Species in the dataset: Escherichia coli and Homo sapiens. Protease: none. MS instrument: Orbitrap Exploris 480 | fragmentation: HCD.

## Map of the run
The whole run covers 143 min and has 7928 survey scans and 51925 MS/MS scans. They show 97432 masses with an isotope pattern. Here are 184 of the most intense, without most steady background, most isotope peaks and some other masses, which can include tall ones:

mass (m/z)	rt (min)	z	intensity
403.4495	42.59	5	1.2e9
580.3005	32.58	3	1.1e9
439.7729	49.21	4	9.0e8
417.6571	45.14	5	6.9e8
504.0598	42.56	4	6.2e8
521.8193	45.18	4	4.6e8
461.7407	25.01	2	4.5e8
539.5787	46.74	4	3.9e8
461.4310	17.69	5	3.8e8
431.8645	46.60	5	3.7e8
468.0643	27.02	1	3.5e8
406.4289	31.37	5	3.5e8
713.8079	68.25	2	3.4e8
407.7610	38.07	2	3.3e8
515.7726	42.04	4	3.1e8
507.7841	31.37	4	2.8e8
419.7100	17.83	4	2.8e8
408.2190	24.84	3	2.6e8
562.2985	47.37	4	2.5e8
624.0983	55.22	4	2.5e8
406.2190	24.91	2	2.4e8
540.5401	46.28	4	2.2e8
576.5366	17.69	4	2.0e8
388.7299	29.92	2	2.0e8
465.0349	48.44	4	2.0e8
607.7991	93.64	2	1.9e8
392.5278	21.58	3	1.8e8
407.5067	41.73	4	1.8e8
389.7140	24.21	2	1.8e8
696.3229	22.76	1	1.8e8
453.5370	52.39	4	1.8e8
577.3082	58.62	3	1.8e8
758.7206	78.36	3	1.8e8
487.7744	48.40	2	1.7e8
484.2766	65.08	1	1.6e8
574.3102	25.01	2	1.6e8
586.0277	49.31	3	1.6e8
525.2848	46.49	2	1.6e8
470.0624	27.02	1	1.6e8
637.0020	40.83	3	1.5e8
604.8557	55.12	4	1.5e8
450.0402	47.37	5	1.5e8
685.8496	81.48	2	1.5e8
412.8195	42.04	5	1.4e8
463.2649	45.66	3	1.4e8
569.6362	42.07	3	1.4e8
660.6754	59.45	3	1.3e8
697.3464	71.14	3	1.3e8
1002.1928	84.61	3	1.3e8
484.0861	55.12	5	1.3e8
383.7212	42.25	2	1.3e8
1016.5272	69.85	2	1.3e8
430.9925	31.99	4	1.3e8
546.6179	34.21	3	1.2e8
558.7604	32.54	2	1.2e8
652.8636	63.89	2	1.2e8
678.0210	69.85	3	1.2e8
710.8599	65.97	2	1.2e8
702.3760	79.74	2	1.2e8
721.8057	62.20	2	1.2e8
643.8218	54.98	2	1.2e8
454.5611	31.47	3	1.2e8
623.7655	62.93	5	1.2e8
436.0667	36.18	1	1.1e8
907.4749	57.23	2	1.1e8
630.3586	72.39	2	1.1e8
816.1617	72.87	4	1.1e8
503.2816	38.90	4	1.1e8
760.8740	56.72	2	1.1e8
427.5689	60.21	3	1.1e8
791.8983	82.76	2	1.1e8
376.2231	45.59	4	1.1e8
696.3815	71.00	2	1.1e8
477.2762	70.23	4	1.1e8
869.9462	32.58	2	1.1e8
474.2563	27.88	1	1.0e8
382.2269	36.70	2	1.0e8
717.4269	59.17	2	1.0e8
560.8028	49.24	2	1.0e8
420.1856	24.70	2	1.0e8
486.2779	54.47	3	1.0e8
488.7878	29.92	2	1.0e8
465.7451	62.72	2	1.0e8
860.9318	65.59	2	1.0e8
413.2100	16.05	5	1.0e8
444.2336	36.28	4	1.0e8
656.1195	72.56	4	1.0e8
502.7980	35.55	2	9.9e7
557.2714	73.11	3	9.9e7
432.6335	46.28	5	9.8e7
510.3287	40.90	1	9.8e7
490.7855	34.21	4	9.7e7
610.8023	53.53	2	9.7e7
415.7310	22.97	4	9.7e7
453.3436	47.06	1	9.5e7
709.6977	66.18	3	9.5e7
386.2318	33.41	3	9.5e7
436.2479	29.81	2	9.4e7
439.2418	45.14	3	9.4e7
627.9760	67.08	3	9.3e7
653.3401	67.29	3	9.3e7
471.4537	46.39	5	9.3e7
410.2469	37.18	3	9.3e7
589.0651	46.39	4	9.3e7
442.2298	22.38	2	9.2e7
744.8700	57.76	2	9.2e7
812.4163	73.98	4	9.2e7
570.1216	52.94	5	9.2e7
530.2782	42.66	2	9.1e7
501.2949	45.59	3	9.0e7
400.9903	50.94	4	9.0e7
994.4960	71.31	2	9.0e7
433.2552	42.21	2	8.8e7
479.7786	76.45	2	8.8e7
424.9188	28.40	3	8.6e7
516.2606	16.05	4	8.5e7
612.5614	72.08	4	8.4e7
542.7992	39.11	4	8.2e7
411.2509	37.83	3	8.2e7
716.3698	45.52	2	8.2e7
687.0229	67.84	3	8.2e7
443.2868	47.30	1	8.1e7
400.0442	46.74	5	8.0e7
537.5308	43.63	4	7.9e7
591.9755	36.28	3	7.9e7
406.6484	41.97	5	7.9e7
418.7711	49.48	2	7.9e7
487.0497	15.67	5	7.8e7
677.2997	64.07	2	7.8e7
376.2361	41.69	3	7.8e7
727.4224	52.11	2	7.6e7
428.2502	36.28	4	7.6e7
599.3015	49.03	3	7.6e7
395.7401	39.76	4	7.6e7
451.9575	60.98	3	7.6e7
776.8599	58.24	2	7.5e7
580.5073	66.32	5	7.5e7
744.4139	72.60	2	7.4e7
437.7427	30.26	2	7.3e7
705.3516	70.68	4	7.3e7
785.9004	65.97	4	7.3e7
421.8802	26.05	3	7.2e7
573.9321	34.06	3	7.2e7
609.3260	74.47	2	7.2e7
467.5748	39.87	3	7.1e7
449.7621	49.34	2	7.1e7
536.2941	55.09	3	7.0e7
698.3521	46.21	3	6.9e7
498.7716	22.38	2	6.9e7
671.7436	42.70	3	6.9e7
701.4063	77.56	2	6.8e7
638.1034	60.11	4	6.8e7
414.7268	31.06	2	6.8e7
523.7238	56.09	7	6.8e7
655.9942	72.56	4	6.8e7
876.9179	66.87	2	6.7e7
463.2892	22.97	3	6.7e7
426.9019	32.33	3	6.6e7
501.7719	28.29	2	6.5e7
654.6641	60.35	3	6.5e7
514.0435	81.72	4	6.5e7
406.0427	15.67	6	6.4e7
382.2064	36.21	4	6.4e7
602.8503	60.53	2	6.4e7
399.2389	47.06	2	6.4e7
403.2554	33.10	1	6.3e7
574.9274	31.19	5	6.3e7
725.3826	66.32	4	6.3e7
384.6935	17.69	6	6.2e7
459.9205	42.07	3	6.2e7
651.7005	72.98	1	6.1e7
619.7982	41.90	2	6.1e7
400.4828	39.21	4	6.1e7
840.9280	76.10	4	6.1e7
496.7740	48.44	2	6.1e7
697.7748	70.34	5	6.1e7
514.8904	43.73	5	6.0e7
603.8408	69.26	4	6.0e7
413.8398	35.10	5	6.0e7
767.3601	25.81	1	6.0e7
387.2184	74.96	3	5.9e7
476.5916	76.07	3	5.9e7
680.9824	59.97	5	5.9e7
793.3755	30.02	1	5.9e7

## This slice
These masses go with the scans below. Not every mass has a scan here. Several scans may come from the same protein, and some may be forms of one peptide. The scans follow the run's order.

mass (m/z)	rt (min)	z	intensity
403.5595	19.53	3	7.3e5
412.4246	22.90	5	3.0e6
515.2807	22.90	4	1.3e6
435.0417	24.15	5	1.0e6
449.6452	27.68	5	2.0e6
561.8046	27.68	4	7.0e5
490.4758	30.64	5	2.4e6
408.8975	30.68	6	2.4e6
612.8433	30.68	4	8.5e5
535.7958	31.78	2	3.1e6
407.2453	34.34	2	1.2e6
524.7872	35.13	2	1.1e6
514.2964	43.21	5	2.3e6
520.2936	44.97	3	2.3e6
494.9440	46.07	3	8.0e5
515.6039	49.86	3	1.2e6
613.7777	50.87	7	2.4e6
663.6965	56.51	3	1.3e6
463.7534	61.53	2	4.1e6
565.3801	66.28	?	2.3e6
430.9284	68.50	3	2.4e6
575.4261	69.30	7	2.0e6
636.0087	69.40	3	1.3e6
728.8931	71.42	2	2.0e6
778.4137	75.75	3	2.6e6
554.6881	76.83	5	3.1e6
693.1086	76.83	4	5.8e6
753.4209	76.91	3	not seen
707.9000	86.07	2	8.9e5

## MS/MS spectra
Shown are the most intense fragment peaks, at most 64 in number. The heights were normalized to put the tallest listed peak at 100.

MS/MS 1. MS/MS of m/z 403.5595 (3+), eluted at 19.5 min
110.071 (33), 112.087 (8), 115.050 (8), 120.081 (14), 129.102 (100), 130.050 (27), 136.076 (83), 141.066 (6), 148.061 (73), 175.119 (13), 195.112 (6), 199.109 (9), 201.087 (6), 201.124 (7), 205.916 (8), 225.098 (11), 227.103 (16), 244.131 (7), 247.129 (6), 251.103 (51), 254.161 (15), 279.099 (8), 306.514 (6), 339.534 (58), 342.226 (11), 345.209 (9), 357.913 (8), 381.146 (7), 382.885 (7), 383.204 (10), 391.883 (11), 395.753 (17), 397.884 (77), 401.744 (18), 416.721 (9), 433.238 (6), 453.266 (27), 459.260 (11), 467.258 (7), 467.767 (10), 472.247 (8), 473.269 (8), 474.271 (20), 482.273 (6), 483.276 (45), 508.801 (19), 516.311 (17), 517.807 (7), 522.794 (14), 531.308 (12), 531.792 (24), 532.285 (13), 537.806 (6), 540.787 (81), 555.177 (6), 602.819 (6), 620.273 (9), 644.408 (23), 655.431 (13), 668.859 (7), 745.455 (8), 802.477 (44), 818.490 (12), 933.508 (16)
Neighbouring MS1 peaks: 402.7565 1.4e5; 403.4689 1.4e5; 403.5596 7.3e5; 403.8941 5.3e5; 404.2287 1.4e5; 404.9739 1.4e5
Top hit: KDYGTKRLVE - 99%
From: Uridine 5'-monophosphate synthase (UMPS, P11172)
Fragment annotation:
* 136.076 = immonium Y
* 540.787 = y9²⁺
* 397.884 = prec-NH3³⁺
* 148.061 = y1
* 251.103 = internal-DY-CO
* 483.276 = y8²⁺
* 802.477 = y7
* 130.050 = y1-H2O
* 644.408 = y5
* 474.271 = y8-H2O²⁺
* 401.744 = y7²⁺
* 516.311 = y4
* 227.103 = b2-NH3
* 522.794 = b9-NH3²⁺
* 531.308 = b9²⁺
* 416.721 = b7-NH3²⁺
* 112.087 = immonium R-NH3
* 745.455 = y6
* 279.099 = internal-DY
* 244.131 = b2
* 247.129 = y2

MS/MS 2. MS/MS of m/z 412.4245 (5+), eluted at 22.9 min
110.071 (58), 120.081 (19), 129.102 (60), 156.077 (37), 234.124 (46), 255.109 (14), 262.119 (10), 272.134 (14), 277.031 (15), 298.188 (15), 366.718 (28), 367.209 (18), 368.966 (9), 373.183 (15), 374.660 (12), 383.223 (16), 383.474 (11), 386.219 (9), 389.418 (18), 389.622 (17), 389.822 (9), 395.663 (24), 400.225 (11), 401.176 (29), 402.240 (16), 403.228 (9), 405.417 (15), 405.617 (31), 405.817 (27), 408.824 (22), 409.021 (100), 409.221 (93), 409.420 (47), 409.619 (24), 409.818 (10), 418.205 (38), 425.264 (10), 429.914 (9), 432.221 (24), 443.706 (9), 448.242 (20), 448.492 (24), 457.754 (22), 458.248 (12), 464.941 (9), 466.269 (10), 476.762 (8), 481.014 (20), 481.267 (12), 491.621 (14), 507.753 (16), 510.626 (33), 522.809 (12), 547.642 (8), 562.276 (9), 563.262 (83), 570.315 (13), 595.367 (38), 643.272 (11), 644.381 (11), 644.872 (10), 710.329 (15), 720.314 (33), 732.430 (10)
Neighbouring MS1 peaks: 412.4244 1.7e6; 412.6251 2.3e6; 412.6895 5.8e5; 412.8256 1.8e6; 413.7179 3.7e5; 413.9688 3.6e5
Top hit: DREQGGKDKLQAHGIRLH - 99%
From: Uridine 5'-monophosphate synthase (UMPS, P11172)
Fragment annotation:
* 409.021 = prec-NH3⁵⁺
* 409.221 = prec-NH3⁵⁺ 13C
* 110.071 = immonium H
* 409.420 = prec-NH3⁵⁺ 13C2
* 595.367 = y5
* 156.077 = y1
* 510.626 = y14³⁺
* 401.176 = b3
* 366.718 = y6²⁺
* 409.619 = prec-NH3⁵⁺ 13C3
* 408.824 = prec-H2O⁵⁺
* 457.754 = y8-NH3²⁺
* 389.418 = y17⁵⁺
* 389.622 = y17⁵⁺ 13C
* 402.240 = y7²⁺
* 507.753 = b9²⁺
* 373.183 = a3
* 298.188 = y5²⁺
* 272.134 = b2
* 255.109 = b2-NH3
* 491.621 = y13³⁺
* 522.809 = y9²⁺
* 643.272 = b6
* 425.264 = y3
* 466.269 = y8²⁺
* 732.430 = y6
* 443.706 = b8²⁺
* 429.914 = y11³⁺
* 389.822 = y17⁵⁺ 13C2

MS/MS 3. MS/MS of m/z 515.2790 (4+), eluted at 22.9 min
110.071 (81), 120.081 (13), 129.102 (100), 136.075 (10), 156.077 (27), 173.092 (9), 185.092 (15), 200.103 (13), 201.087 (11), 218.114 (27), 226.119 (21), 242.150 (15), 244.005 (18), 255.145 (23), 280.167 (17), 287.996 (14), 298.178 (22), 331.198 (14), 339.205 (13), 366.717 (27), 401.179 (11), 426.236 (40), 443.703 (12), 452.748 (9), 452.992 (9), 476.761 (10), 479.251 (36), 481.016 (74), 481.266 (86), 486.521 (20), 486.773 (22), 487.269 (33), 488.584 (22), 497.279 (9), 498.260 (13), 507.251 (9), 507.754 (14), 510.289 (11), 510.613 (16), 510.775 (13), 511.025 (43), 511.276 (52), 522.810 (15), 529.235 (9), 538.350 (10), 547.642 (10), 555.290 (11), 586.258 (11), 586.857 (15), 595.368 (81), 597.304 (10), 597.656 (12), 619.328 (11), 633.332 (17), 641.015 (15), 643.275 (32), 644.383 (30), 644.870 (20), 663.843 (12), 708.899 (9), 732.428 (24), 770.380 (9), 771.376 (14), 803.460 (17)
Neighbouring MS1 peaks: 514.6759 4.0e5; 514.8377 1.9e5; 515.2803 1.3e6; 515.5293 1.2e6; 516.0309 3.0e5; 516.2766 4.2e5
Same neutral mass as scan 2, in a different charge state and at about the same time. Shared peaks include scan 2's b6, b8²⁺, b9²⁺, y1, y5, y6, y6²⁺ and y9²⁺.
Top hit: DREQGGKDKLQAHGIRLH - 99%
From: Uridine 5'-monophosphate synthase (UMPS, P11172)
Fragment annotation:
* 110.071 = immonium H
* 595.368 = y5
* 511.276 = prec-NH3⁴⁺ 13C
* 511.025 = prec-NH3⁴⁺
* 643.275 = b6
* 156.077 = y1
* 366.717 = y6²⁺
* 732.428 = y6
* 488.584 = b13³⁺
* 486.773 = y17⁴⁺ 13C
* 486.521 = y17⁴⁺
* 803.460 = y7
* 586.857 = y10²⁺
* 522.810 = y9²⁺
* 771.376 = b7
* 507.754 = b9²⁺
* 510.775 = prec-H2O⁴⁺
* 663.843 = b12²⁺
* 443.703 = b8²⁺
* 586.258 = b5
* 555.290 = b10-H2O²⁺
* 619.328 = b11-H2O²⁺
* 401.179 = b3
* 538.350 = y4
* 529.235 = b4

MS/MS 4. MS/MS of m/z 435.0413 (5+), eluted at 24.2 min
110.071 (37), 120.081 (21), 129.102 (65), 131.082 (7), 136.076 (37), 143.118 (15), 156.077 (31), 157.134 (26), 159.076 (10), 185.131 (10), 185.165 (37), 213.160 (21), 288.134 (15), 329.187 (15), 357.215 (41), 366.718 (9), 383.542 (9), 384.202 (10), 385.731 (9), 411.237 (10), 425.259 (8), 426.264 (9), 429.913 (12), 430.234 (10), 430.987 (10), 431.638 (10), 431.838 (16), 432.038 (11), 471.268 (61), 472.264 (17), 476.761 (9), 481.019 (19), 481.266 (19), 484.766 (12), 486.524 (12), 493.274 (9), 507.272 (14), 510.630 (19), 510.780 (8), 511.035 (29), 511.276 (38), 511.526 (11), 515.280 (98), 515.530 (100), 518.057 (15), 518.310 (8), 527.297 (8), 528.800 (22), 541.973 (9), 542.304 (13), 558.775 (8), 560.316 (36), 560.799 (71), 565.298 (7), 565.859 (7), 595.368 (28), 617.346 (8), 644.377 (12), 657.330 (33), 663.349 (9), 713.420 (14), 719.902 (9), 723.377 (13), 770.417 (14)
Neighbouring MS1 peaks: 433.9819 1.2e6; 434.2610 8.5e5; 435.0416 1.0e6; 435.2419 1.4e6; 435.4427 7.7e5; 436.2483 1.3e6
Relative to scan 3, the neutral mass is about 113.08 Da heavier. The peaks in common include that scan's y1, y5 and y6²⁺.
Top hit: LDREQGGKDKLQAHGIRLH - 90%
From: Uridine 5'-monophosphate synthase (UMPS, P11172)
Fragment annotation:
* 110.071 = immonium H
* 156.077 = y1
* 595.368 = y5
* 510.630 = y14³⁺
* 431.838 = prec-NH3⁵⁺ 13C
* 644.377 = y11²⁺
* 429.913 = y11³⁺
* 432.038 = prec-NH3⁵⁺ 13C2
* 431.638 = prec-NH3⁵⁺
* 366.718 = y6²⁺
* 425.259 = y3

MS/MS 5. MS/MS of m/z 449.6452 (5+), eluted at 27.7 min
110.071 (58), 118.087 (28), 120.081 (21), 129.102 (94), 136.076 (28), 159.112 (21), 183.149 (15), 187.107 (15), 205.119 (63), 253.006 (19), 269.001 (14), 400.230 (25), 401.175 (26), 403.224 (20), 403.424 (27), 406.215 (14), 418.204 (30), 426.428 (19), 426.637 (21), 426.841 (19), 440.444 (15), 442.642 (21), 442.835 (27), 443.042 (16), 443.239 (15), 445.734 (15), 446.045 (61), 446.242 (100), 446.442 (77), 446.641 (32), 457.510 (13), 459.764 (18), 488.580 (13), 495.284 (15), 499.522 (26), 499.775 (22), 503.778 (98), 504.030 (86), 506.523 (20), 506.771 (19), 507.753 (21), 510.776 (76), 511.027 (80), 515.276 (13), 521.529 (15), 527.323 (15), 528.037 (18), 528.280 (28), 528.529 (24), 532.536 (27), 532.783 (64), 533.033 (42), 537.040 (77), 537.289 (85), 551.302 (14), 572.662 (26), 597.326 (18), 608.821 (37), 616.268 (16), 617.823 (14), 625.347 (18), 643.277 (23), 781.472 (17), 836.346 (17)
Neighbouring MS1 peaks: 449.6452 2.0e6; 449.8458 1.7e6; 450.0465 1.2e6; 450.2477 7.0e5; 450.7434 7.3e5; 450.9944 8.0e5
Compared with scan 3, the neutral mass is about 186.10 Da heavier. The peaks in common include scan 3's b3, b6, b9²⁺ and b13³⁺. Shifted by that mass, divided by the ion's charge: that scan's y5 to 781.472 (y7 here), y6²⁺ to 459.764 (y8²⁺ here).
Top hit: DREQGGKDKLQAHGIRLHSV - 99%
From: Uridine 5'-monophosphate synthase (UMPS, P11172)
Fragment annotation:
* 446.242 = prec-NH3⁵⁺
* 446.442 = prec-NH3⁵⁺ 13C
* 205.119 = y2
* 446.045 = prec-H2O⁵⁺
* 110.071 = immonium H
* 446.641 = prec-NH3⁵⁺ 13C2
* 118.087 = y1
* 401.175 = b3
* 572.662 = y16³⁺
* 643.277 = b6
* 507.753 = b9²⁺
* 426.637 = y19⁵⁺
* 426.841 = y19⁵⁺ 13C
* 597.326 = b16³⁺
* 459.764 = y8²⁺
* 781.472 = y7
* 495.284 = y9²⁺
* 187.107 = y2-H2O
* 488.580 = b13³⁺

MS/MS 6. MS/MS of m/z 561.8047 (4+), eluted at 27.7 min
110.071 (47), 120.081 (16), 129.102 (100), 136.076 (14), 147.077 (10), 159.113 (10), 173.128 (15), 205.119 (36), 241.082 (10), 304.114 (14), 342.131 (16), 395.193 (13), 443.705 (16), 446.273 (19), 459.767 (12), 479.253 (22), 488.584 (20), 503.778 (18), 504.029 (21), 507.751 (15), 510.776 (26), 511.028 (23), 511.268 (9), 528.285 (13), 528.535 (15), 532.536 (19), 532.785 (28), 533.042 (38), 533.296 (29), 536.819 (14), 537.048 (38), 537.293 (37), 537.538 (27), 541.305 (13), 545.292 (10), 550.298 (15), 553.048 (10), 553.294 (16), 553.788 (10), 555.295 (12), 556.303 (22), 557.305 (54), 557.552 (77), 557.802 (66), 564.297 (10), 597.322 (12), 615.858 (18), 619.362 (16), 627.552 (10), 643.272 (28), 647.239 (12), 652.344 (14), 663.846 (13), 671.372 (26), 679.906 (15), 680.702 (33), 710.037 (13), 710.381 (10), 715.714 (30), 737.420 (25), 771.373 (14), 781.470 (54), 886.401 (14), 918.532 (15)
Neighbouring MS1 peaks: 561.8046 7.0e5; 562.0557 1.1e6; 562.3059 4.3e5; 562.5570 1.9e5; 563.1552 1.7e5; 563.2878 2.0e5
Same neutral mass as scan 5, in a different charge state and at about the same time. Shared peaks include that scan's b6, b9²⁺, b13³⁺, b16³⁺, y2, y7 and y8²⁺.
Top hit: DREQGGKDKLQAHGIRLHSV - 99%
From: Uridine 5'-monophosphate synthase (UMPS, P11172)
Fragment annotation:
* 557.552 = prec-NH3⁴⁺
* 557.802 = prec-NH3⁴⁺ 13C
* 557.305 = prec-H2O⁴⁺
* 781.470 = y7
* 110.071 = immonium H
* 205.119 = y2
* 680.702 = b18³⁺
* 643.272 = b6
* 737.420 = y13²⁺
* 488.584 = b13³⁺
* 615.858 = y11²⁺
* 443.705 = b8²⁺
* 918.532 = y8
* 507.751 = b9²⁺
* 679.906 = y12²⁺
* 771.373 = b7
* 886.401 = b8
* 663.846 = b12²⁺
* 555.295 = b10-H2O²⁺
* 459.767 = y8²⁺
* 597.322 = b16³⁺
* 564.297 = b10²⁺
* 545.292 = b15³⁺

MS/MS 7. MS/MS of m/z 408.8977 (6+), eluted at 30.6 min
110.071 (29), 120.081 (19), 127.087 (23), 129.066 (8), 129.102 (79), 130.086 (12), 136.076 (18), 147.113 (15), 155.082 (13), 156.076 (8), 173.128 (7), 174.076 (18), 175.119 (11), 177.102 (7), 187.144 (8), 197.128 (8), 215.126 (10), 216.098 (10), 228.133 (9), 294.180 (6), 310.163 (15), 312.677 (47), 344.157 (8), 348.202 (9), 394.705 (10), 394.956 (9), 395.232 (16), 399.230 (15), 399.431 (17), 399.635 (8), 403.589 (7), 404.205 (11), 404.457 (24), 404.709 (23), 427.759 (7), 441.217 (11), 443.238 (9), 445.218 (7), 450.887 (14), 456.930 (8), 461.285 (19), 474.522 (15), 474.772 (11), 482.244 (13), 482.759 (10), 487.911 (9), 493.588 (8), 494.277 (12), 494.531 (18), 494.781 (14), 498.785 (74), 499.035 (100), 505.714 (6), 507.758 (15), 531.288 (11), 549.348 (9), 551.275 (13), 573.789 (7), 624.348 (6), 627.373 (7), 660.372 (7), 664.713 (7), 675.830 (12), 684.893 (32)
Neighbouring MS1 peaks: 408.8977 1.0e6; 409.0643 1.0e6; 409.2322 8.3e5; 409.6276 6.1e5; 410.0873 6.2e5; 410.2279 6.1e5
Top hit: TNQIPMLIRRKETKDYGTKR - 90%
From: Uridine 5'-monophosphate synthase (UMPS, P11172)
Fragment annotation:
* 312.677 = y5²⁺
* 461.285 = y4
* 136.076 = immonium Y
* 175.119 = y1
* 216.098 = b2
* 344.157 = b3
* 664.713 = y16³⁺
* 624.348 = y5

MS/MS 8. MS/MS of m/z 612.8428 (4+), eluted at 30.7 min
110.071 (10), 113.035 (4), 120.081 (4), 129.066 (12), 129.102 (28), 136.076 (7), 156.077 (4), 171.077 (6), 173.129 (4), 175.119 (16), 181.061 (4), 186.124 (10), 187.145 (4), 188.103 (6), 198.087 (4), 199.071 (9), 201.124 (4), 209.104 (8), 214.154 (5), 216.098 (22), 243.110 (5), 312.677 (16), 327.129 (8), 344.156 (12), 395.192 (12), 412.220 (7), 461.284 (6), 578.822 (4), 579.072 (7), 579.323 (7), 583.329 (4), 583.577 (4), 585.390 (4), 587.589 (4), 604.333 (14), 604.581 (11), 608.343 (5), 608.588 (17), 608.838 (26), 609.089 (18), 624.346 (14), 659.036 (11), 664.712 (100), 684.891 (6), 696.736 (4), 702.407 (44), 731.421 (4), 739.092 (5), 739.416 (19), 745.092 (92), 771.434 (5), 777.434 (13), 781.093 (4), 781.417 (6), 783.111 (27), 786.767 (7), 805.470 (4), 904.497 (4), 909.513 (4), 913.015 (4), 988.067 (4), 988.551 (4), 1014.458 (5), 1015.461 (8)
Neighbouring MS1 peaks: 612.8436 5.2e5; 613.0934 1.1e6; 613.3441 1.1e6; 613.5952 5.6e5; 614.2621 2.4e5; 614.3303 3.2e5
Same neutral mass as scan 7, at another charge and at about the same time. Recurring here: that scan's b2, b3, y1, y4, y5, y5²⁺ and y16³⁺.
Top hit: TNQIPMLIRRKETKDYGTKR - 90%
From: Uridine 5'-monophosphate synthase (UMPS, P11172)
Fragment annotation:
* 664.712 = y16³⁺
* 745.092 = y18³⁺
* 702.407 = y17³⁺
* 783.111 = y19³⁺
* 608.838 = prec-NH3⁴⁺ 13C
* 216.098 = b2
* 609.089 = prec-NH3⁴⁺ 13C2
* 608.588 = prec-NH3⁴⁺
* 175.119 = y1
* 312.677 = y5²⁺
* 624.346 = y5
* 344.156 = b3
* 199.071 = b2-NH3
* 327.129 = b3-NH3
* 136.076 = immonium Y
* 461.284 = y4
* 188.103 = a2
* 243.110 = internal-NQ
* 608.343 = prec-H2O⁴⁺
* 904.497 = b15-NH3²⁺
* 913.015 = b15²⁺
* 198.087 = b2-H2O

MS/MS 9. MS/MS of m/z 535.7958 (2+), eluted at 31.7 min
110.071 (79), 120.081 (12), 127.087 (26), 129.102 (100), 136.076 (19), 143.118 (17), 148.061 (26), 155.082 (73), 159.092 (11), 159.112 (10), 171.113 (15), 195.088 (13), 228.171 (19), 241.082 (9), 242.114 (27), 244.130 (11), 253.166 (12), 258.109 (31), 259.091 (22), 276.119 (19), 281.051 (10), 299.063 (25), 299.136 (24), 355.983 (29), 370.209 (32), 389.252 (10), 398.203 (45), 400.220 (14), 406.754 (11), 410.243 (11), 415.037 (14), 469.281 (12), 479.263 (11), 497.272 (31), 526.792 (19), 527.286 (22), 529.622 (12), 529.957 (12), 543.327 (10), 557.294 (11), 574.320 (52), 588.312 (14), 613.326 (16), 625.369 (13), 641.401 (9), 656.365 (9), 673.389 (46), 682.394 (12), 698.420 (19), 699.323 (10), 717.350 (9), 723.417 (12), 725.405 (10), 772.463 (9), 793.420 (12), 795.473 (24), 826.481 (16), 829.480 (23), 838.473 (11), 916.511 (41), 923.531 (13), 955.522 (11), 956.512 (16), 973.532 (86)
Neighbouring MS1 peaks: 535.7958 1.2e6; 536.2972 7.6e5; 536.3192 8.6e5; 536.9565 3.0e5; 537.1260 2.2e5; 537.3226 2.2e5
Top hit: PGSGVVKGLQE - 99%
From: Uridine 5'-monophosphate synthase (UMPS, P11172)
Fragment annotation:
* 973.532 = y10
* 155.082 = b2
* 574.320 = y5
* 673.389 = y6
* 398.203 = b5
* 916.511 = y9
* 370.209 = a5
* 497.272 = b6
* 258.109 = y2-H2O
* 242.114 = b3
* 127.087 = a2
* 148.061 = y1
* 795.473 = b9
* 299.136 = b4
* 829.480 = y8
* 259.091 = y2-NH3
* 527.286 = prec-NH3²⁺
* 276.119 = y2
* 526.792 = prec-H2O²⁺
* 228.171 = internal-VK
* 143.118 = internal-GL-CO
* 956.512 = y10-NH3
* 171.113 = internal-GL
* 625.369 = b7
* 923.531 = b10
* 469.281 = a6
* 682.394 = b8
* 244.130 = internal-SGV
* 557.294 = y5-NH3
* 479.263 = b6-H2O
* 955.522 = y10-H2O
* 772.463 = y7
* 656.365 = y6-NH3

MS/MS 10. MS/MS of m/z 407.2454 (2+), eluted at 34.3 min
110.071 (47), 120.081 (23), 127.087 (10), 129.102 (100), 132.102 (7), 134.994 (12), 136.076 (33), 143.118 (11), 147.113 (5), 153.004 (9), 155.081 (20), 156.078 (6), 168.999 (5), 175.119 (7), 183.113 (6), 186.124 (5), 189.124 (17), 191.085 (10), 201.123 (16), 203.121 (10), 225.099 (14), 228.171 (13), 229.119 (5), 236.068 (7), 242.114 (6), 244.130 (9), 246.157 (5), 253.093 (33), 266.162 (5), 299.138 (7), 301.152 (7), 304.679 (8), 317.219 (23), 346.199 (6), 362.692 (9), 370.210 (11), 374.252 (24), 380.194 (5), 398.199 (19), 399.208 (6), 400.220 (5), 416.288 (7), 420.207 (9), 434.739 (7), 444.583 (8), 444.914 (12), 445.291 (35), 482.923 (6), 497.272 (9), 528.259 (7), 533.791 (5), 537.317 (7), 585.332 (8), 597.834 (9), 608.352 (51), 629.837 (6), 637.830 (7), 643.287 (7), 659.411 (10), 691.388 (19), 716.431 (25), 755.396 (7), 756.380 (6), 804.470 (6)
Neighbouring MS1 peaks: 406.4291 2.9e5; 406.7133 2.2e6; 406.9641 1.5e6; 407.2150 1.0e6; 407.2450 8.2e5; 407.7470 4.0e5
Compared with scan 9, this peptide measures about 257.10 Da lighter. Shared peaks include that scan's b2, b3, b4, b5 and b6. Moved by the same mass: that scan's y5 to 317.219 (y3 here), y6 to 416.288 (y4 here), y9 to 659.411 (y7 here), y10 to 716.431 (y8 here).
Top hit: PGSGVVKGL - 99%
From: Uridine 5'-monophosphate synthase (UMPS, P11172)
Fragment annotation:
* 716.431 = y8
* 317.219 = y3
* 155.081 = b2
* 398.199 = b5
* 189.124 = y2
* 370.210 = a5
* 127.087 = a2
* 659.411 = y7
* 244.130 = internal-SGV
* 497.272 = b6
* 416.288 = y4
* 301.152 = internal-GSGV
* 299.138 = b4
* 132.102 = y1
* 242.114 = b3
* 380.194 = b5-H2O

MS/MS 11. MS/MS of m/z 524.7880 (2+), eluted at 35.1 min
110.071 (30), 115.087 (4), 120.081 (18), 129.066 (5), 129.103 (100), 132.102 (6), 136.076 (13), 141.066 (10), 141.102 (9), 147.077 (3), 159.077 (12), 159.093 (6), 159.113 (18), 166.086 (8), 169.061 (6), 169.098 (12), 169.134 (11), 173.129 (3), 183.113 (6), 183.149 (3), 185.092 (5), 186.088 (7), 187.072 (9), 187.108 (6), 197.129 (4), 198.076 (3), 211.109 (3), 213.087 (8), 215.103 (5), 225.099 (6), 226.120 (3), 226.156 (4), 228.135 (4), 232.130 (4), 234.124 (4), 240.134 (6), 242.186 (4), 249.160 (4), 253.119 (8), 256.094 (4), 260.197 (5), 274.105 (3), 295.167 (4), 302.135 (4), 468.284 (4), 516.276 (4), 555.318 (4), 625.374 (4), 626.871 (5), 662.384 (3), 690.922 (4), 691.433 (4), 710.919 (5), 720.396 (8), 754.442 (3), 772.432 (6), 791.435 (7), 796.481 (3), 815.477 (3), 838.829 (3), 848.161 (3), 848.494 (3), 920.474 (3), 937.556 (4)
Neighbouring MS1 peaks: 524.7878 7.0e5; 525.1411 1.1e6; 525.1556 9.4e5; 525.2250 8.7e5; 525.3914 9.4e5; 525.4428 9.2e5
Top hit: KEAPKELSF - 90%
From: Uridine 5'-monophosphate synthase (UMPS, P11172)
Fragment annotation:
* 120.081 = immonium F
* 720.396 = y6
* 166.086 = y1
* 253.119 = y2
* 791.435 = y7
* 240.134 = b2-H2O
* 516.276 = prec-NH3²⁺
* 920.474 = y8

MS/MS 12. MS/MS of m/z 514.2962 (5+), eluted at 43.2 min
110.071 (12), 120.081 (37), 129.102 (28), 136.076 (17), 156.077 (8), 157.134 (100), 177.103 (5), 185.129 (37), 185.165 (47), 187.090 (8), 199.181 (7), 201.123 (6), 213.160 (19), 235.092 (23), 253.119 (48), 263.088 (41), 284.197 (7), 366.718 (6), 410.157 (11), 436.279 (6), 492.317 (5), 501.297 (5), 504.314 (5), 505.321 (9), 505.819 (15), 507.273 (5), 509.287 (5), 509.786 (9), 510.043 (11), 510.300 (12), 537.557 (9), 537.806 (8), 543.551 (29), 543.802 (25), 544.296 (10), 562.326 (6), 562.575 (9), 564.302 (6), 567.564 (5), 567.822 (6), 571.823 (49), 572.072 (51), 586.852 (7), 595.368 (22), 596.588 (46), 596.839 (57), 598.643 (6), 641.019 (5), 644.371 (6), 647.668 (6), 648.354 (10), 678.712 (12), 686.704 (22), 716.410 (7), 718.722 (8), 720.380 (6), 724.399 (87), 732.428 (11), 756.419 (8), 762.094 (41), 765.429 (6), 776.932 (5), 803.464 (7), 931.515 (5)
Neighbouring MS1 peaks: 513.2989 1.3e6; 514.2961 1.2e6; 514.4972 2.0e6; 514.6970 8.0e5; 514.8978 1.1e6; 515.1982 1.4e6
Compared with scan 4, the neutral mass is about 396.27 Da heavier. The peaks in common include scan 4's y1, y5, y6²⁺ and y11²⁺.
Top hit: AIVLLDREQGGKDKLQAHGIRLH - 99%
From: Uridine 5'-monophosphate synthase (UMPS, P11172)
Fragment annotation:
* 157.134 = a2
* 724.399 = y19³⁺
* 762.094 = y20³⁺
* 185.129 = b2
* 595.368 = y5
* 686.704 = y18³⁺
* 110.071 = immonium H
* 732.428 = y6
* 156.077 = y1
* 284.197 = b3
* 803.464 = y7
* 586.852 = y10²⁺
* 644.371 = y11²⁺
* 366.718 = y6²⁺
* 567.822 = b11-H2O²⁺
* 931.515 = y8

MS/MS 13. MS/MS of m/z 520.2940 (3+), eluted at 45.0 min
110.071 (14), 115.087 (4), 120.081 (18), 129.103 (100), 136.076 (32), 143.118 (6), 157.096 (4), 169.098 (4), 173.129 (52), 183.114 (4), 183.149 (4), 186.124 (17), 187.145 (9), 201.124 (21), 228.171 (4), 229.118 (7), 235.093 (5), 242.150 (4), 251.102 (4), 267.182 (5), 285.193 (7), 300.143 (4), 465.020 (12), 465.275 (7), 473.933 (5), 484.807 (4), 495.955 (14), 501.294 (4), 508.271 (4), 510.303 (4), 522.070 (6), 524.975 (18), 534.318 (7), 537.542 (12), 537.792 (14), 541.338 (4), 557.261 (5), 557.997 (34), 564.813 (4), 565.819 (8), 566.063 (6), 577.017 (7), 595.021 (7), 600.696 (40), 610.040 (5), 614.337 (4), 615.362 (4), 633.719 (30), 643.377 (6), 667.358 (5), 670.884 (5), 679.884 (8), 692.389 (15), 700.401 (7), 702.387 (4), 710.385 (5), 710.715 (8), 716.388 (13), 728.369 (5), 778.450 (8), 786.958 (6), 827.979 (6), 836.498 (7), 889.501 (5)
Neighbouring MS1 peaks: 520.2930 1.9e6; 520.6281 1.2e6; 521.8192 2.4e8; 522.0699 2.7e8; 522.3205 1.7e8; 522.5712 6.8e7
Top hit: TVEVLQKEGLKVTD - 90%
From: Uridine 5'-monophosphate synthase (UMPS, P11172)
Fragment annotation:
* 173.129 = a2
* 201.124 = b2
* 679.884 = y12²⁺
* 565.819 = y10²⁺
* 889.501 = y8
* 235.093 = y2
* 670.884 = y12-H2O²⁺
* 183.114 = b2-H2O
* 615.362 = y11²⁺

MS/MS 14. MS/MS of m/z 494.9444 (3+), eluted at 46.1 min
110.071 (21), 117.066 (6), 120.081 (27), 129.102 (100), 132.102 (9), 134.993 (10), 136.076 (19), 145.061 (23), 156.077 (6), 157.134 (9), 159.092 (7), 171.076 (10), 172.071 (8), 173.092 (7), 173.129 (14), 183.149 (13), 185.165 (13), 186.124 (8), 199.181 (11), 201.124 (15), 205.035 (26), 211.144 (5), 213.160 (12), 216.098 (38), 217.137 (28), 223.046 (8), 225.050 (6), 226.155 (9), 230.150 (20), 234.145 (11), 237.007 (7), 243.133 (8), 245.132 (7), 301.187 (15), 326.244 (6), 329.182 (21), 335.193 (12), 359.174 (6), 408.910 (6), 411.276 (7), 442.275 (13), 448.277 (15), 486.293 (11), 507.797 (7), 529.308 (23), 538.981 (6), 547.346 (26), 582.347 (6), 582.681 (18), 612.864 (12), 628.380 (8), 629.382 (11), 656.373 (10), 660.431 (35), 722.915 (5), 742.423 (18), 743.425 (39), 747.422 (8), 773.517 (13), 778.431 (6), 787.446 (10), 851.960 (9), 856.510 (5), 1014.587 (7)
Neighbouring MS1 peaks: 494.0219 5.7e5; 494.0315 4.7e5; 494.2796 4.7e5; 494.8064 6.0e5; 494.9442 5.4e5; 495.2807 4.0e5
Top hit: NGSPLSIKEAPKEL - 90%
From: Uridine 5'-monophosphate synthase (UMPS, P11172)
Fragment annotation:
* 612.864 = y11²⁺
* 486.293 = y4
* 656.373 = y12²⁺
* 132.102 = y1
* 243.133 = y2-H2O
* 172.071 = b2
* 507.797 = y9²⁺
* 1014.587 = y9
* 408.910 = y11³⁺

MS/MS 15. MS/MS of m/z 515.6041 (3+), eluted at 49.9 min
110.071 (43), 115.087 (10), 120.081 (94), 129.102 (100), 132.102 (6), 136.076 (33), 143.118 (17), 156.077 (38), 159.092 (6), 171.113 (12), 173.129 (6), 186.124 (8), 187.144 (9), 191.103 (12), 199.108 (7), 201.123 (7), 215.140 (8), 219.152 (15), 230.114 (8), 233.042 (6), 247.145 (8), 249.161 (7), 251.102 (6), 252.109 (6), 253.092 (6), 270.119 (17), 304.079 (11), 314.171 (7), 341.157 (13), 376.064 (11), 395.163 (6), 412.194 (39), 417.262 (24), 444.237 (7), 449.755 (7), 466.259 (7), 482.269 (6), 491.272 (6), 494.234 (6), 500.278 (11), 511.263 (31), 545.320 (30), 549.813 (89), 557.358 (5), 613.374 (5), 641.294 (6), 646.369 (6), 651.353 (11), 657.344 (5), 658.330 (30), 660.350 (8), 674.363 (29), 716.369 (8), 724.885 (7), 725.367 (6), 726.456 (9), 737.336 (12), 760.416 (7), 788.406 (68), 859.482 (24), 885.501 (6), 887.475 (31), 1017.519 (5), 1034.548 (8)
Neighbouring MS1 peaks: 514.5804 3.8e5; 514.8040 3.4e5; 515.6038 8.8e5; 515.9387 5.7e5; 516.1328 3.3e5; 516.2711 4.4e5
Top hit: RFIQENVFVAANH - 99%
From: Uridine 5'-monophosphate synthase (UMPS, P11172)
Fragment annotation:
* 120.081 = immonium F
* 788.406 = b6
* 110.071 = immonium H
* 412.194 = y4
* 156.077 = y1
* 887.475 = b7
* 511.263 = y5
* 545.320 = b4
* 658.330 = y6
* 674.363 = b5
* 417.262 = b3
* 859.482 = a7
* 143.118 = internal-VA-CO
* 270.119 = y2
* 219.152 = internal-VF-CO
* 341.157 = y3
* 171.113 = internal-VA
* 1034.548 = b8
* 247.145 = internal-VF
* 760.416 = a6
* 444.237 = b7²⁺
* 646.369 = a5
* 253.092 = y2-NH3
* 494.234 = y5-NH3
* 252.109 = y2-H2O
* 1017.519 = b8-NH3

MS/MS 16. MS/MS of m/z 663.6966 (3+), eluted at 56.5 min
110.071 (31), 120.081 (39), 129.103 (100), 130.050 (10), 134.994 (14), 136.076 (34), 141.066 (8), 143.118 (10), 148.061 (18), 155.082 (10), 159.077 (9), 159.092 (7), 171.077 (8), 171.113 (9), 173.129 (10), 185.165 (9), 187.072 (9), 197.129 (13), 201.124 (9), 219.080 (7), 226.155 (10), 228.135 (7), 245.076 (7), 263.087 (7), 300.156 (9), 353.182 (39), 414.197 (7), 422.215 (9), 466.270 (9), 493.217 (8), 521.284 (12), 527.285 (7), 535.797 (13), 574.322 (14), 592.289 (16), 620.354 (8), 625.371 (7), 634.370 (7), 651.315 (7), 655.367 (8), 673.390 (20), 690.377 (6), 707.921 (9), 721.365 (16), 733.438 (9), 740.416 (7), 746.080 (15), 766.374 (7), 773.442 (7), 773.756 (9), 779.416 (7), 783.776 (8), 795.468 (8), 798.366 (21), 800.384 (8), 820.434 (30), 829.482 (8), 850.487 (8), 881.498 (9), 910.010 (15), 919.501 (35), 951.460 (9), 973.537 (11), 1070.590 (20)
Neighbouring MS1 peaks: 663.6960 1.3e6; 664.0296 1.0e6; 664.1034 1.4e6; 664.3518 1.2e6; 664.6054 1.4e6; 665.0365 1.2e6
Compared with scan 9, this peptide measures about 918.49 Da heavier. Shared peaks include scan 9's y1, y5, y6, y8 and y10.
Top hit: ADLVNAHVVPGSGVVKGLQE - 99%
From: Uridine 5'-monophosphate synthase (UMPS, P11172)
Fragment annotation:
* 919.501 = b9
* 110.071 = immonium H
* 820.434 = b8
* 1070.590 = y11
* 673.390 = y6
* 148.061 = y1
* 721.365 = b7
* 574.322 = y5
* 535.797 = y11²⁺
* 973.537 = y10
* 130.050 = y1-H2O
* 187.072 = b2
* 422.215 = internal-VNAH
* 159.077 = a2
* 300.156 = b3
* 829.482 = y8
* 527.285 = y11-NH3²⁺

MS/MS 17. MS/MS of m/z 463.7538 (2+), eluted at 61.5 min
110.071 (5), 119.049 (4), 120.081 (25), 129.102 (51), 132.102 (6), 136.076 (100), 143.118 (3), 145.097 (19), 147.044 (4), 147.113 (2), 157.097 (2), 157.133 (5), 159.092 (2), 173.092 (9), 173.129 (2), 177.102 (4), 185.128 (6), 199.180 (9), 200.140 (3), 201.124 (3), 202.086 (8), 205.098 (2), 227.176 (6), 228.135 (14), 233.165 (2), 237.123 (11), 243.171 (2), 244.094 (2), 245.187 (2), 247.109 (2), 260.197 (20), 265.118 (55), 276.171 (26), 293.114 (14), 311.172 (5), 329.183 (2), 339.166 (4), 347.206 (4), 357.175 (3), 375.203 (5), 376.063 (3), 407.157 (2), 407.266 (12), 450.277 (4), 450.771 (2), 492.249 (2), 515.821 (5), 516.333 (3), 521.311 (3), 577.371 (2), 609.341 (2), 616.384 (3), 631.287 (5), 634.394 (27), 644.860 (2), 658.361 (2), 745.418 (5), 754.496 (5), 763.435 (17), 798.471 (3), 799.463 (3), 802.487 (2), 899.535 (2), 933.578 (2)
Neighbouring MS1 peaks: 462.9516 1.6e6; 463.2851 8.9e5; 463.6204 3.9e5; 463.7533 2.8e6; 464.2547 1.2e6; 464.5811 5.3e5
Top hit: YEGGIFKI - 99%
From: Uridine 5'-monophosphate synthase (UMPS, P11172)
Fragment annotation:
* 136.076 = immonium Y
* 265.118 = a2
* 634.394 = y6
* 276.171 = internal-FK
* 120.081 = immonium F
* 260.197 = y2
* 763.435 = y7
* 228.135 = internal-GGI
* 293.114 = b2
* 407.266 = y3
* 132.102 = y1
* 745.418 = y7-H2O
* 375.203 = internal-GGIF
* 357.175 = internal-EGGI
* 407.157 = b4
* 244.094 = internal-EGG
* 577.371 = y5
* 243.171 = y2-NH3

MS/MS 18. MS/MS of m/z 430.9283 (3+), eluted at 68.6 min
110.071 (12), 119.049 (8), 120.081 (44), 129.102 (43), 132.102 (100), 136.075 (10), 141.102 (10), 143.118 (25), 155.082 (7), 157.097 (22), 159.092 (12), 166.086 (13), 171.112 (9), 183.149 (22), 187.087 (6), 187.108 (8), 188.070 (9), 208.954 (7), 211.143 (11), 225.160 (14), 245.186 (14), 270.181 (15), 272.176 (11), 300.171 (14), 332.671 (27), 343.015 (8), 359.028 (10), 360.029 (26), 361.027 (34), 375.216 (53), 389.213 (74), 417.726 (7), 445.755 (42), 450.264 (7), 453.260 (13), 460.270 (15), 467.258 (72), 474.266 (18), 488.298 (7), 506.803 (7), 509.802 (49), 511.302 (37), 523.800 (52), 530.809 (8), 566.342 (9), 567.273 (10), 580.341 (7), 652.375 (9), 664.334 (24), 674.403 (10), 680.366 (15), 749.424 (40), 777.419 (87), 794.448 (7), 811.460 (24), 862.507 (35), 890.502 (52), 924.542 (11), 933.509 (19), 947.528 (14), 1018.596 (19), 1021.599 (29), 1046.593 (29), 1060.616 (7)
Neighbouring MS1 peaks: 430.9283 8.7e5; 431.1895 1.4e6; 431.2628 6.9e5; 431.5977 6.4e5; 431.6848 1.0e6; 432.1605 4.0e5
Top hit: VGLPLHRGCLLI - 99%
From: Uridine 5'-monophosphate synthase (UMPS, P11172)
Fragment annotation:
* 132.102 = y1
* 467.258 = b9²⁺
* 523.800 = b10²⁺
* 129.102 = a2
* 511.302 = y9²⁺
* 1046.593 = b10
* 1021.599 = y9
* 664.334 = internal-PLHRGC
* 811.460 = y7
* 157.097 = b2
* 933.509 = b9
* 1018.596 = a10
* 270.181 = b3
* 245.186 = y2
* 110.071 = immonium H
* 924.542 = y8
* 674.403 = y6
* 580.341 = b11²⁺

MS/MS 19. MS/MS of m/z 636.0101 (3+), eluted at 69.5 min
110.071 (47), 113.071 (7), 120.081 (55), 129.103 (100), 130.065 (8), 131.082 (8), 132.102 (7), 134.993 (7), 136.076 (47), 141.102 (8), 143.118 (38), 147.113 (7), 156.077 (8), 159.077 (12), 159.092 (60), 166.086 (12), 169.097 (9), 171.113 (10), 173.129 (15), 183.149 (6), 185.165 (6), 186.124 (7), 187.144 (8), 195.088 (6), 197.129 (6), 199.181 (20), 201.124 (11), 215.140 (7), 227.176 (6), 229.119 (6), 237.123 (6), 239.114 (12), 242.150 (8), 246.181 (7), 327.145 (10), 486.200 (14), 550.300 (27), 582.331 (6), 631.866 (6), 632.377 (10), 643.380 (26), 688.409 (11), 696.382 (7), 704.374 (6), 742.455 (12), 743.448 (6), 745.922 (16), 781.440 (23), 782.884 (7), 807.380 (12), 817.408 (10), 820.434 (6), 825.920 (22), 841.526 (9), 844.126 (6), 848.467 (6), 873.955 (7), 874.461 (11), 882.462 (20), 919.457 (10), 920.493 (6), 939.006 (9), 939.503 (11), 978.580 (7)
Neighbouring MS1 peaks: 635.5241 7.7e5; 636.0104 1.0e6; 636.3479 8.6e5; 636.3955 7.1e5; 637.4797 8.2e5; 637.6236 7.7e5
Top hit: ASWADLVNAHVVPGSGVVK - 99%
From: Uridine 5'-monophosphate synthase (UMPS, P11172)
Fragment annotation:
* 129.103 = y1-H2O
* 159.092 = immonium W
* 110.071 = immonium H
* 643.380 = y7
* 781.440 = y16²⁺
* 745.922 = y15²⁺
* 173.129 = y3²⁺
* 159.077 = b2
* 688.409 = y14²⁺
* 327.145 = b3-H2O
* 131.082 = a2
* 978.580 = y10
* 147.113 = y1
* 246.181 = y2
* 582.331 = y12²⁺
* 631.866 = y13²⁺

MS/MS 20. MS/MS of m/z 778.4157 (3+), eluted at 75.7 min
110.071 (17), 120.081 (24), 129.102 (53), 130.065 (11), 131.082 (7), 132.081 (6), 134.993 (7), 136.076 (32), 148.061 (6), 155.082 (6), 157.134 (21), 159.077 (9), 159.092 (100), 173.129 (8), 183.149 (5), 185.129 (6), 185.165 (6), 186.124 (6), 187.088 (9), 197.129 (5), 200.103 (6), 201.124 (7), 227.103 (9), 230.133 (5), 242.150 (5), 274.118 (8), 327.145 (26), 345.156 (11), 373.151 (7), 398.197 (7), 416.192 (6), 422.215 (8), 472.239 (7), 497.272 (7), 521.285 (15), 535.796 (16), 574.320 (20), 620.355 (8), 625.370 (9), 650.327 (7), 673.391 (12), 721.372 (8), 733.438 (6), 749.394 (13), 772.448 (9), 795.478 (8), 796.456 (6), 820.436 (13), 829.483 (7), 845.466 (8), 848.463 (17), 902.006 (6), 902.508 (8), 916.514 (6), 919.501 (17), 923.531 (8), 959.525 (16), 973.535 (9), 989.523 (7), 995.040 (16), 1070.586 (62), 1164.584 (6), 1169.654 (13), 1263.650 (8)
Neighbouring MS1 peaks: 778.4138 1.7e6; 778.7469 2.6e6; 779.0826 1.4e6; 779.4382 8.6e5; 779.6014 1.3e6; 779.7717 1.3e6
Compared with scan 16, this peptide measures about 344.16 Da heavier. Recurring here: that scan's y1, y5, y6, y8, y10, y11 and y11²⁺. Moved by the same mass: scan 16's b8 to 1164.584 (b11 here), b9 to 1263.650 (b12 here).
Top hit: ASWADLVNAHVVPGSGVVKGLQE - 99%
From: Uridine 5'-monophosphate synthase (UMPS, P11172)
Fragment annotation:
* 159.092 = immonium W
* 1070.586 = y11
* 327.145 = b3-H2O
* 574.320 = y5
* 110.071 = immonium H
* 995.040 = y20²⁺
* 535.796 = y11²⁺
* 959.525 = y19²⁺
* 1169.654 = y12
* 673.391 = y6
* 345.156 = b3
* 159.077 = b2
* 772.448 = y7
* 973.535 = y10
* 1263.650 = b12
* 422.215 = internal-VNAH
* 845.466 = y17²⁺
* 274.118 = internal-SW
* 902.508 = y18²⁺ 13C
* 131.082 = a2
* 373.151 = internal-WAD
* 829.483 = y8
* 497.272 = internal-PGSGVV
* 155.082 = internal-PG
* 916.514 = y9
* 902.006 = y18²⁺
* 148.061 = y1
* 1164.584 = b11
* 416.192 = b4
* 186.124 = internal-KG
* 242.150 = internal-LQ
* 197.129 = internal-VP

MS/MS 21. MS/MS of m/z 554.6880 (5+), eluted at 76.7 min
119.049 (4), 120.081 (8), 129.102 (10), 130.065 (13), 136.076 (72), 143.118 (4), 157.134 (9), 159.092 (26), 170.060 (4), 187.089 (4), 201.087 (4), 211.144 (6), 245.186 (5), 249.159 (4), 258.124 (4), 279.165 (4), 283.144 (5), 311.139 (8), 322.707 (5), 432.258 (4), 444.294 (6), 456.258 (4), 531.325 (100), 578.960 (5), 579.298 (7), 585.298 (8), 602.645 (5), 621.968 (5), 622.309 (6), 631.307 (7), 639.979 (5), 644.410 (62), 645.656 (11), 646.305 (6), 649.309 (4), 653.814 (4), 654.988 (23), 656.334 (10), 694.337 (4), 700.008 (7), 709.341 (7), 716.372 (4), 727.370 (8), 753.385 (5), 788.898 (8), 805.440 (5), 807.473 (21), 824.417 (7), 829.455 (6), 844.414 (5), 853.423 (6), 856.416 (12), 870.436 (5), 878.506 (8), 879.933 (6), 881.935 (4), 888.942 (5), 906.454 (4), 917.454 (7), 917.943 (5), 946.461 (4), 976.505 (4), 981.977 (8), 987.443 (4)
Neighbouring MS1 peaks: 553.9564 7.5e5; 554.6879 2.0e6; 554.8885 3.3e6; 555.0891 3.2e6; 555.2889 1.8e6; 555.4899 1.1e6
Top hit: ADRLEAAEMYRKAAWEAYLSRLGV - 99%
From: Uridine 5'-monophosphate synthase (UMPS, P11172)
Fragment annotation:
* 531.325 = y5
* 136.076 = immonium Y
* 644.410 = y6
* 159.092 = immonium W
* 654.988 = b17³⁺
* 807.473 = y7
* 856.416 = b8
* 656.334 = b6
* 788.898 = b14²⁺
* 727.370 = b7
* 878.506 = y8
* 981.977 = b17²⁺
* 585.298 = b5
* 631.307 = b16³⁺
* 709.341 = b18³⁺
* 444.294 = y4
* 753.385 = b13²⁺
* 322.707 = y6²⁺
* 946.461 = b16²⁺
* 881.935 = b15²⁺
* 201.087 = internal-EA
* 258.124 = internal-AW
* 653.814 = b11²⁺
* 456.258 = b4

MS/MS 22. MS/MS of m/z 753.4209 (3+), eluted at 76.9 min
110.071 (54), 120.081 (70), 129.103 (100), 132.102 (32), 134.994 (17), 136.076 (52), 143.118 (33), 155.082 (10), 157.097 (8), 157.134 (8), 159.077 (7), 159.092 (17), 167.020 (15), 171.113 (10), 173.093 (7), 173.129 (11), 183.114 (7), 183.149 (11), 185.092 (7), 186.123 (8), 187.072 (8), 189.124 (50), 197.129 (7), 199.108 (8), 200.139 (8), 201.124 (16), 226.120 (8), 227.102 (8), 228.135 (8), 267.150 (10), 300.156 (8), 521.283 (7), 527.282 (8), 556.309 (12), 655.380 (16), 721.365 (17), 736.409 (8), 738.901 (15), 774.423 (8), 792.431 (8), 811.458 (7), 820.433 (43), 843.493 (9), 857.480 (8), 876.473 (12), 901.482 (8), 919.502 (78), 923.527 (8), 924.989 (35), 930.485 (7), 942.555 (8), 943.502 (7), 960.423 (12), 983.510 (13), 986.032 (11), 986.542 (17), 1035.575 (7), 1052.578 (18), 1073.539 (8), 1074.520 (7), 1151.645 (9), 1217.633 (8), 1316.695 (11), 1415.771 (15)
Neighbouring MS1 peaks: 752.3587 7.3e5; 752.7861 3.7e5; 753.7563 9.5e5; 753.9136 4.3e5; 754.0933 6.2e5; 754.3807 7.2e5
Relative to scan 16, the neutral mass is about 269.17 Da heavier. The peaks in common include that scan's b2, b3, b7, b8 and b9. Moved by the same mass: that scan's y5 to 843.493 (y8 here), y6 to 942.555 (y9 here).
Top hit: ADLVNAHVVPGSGVVKGLQEVGL - 99%
From: Uridine 5'-monophosphate synthase (UMPS, P11172)
Fragment annotation:
* 919.502 = b9
* 110.071 = immonium H
* 189.124 = y2
* 820.433 = b8
* 132.102 = y1
* 721.365 = b7
* 986.542 = b20²⁺ 13C
* 1415.771 = b15
* 986.032 = b20²⁺
* 1316.695 = b14
* 171.113 = y2-H2O
* 843.493 = y8
* 942.555 = y9
* 901.482 = b9-H2O
* 1217.633 = b13
* 857.480 = b18²⁺
* 527.282 = y5-H2O
* 792.431 = b17-NH3²⁺
* 300.156 = b3
* 187.072 = b2
* 1035.575 = b21²⁺
* 159.077 = a2

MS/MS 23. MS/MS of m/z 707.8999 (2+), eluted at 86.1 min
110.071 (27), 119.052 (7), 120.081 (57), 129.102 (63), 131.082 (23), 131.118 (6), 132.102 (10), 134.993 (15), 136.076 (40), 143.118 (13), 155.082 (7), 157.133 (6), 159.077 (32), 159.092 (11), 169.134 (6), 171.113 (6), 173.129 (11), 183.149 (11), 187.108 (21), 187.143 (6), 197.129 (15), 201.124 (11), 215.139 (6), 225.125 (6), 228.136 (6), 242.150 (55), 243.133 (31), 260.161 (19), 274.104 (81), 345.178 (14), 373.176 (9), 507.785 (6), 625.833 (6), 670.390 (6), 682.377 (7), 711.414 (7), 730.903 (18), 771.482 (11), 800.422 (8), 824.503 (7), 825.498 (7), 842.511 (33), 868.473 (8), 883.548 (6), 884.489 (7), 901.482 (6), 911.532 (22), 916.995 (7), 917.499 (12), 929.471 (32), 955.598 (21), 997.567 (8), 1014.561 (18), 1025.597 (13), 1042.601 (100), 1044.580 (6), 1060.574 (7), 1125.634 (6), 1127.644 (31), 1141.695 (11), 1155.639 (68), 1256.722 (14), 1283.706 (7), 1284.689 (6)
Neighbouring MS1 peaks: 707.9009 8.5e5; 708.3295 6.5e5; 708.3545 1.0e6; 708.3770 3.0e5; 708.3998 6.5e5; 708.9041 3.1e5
Top hit: SADVSLARELLQL - 99%
From: Uridine 5'-monophosphate synthase (UMPS, P11172)
Fragment annotation:
* 274.104 = b3
* 1155.639 = b11
* 242.150 = y2-H2O
* 842.511 = y7
* 929.471 = b9
* 159.077 = b2
* 1127.644 = a11
* 243.133 = y2-NH3
* 131.082 = a2
* 955.598 = y8
* 260.161 = y2
* 1256.722 = y11
* 345.178 = a4
* 1025.597 = y9-NH3
* 1141.695 = y10
* 132.102 = y1
* 373.176 = b4
* 800.422 = b8
* 1283.706 = b12
* 824.503 = y7-H2O

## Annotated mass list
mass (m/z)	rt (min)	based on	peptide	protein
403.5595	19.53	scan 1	KDYGTKRLVE	UMPS
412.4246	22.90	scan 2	DREQGGKDKLQAHGIRLH	UMPS
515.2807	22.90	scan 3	DREQGGKDKLQAHGIRLH	UMPS
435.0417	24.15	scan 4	LDREQGGKDKLQAHGIRLH	UMPS
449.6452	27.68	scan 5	DREQGGKDKLQAHGIRLHSV	UMPS
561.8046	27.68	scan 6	DREQGGKDKLQAHGIRLHSV	UMPS
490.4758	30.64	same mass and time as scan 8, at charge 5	TNQIPMLIRRKETKDYGTKR	UMPS
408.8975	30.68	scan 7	TNQIPMLIRRKETKDYGTKR	UMPS
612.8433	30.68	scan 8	TNQIPMLIRRKETKDYGTKR	UMPS
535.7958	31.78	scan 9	PGSGVVKGLQE	UMPS
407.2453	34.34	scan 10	PGSGVVKGL	UMPS
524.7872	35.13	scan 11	KEAPKELSF	UMPS
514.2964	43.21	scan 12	AIVLLDREQGGKDKLQAHGIRLH	UMPS
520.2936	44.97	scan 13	TVEVLQKEGLKVTD	UMPS
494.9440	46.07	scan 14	NGSPLSIKEAPKEL	UMPS
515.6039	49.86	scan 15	RFIQENVFVAANH	UMPS
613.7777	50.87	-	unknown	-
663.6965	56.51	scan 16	ADLVNAHVVPGSGVVKGLQE	UMPS
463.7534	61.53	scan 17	YEGGIFKI	UMPS
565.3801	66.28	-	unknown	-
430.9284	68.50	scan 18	VGLPLHRGCLLI	UMPS
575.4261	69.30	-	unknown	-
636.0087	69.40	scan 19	ASWADLVNAHVVPGSGVVK	UMPS
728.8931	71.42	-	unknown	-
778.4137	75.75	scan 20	ASWADLVNAHVVPGSGVVKGLQE	UMPS
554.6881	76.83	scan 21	ADRLEAAEMYRKAAWEAYLSRLGV	UMPS
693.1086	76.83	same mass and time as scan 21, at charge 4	ADRLEAAEMYRKAAWEAYLSRLGV	UMPS
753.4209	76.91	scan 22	ADLVNAHVVPGSGVVKGLQEVGL	UMPS
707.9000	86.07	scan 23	SADVSLARELLQL	UMPS

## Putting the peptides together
- Scans 1, 2, 3, 4, 5, 6, 7, 8, 9, 10, 11, 12, 13, 14, 15, 16, 17, 18, 19, 20, 21, 22 and 23: 20 peptides of Uridine 5'-monophosphate synthase (UMPS, P11172). These scans cover residues 88-110, 135-173, 199-227, 257-269, 326-368 and 457-480 of its 480 residues.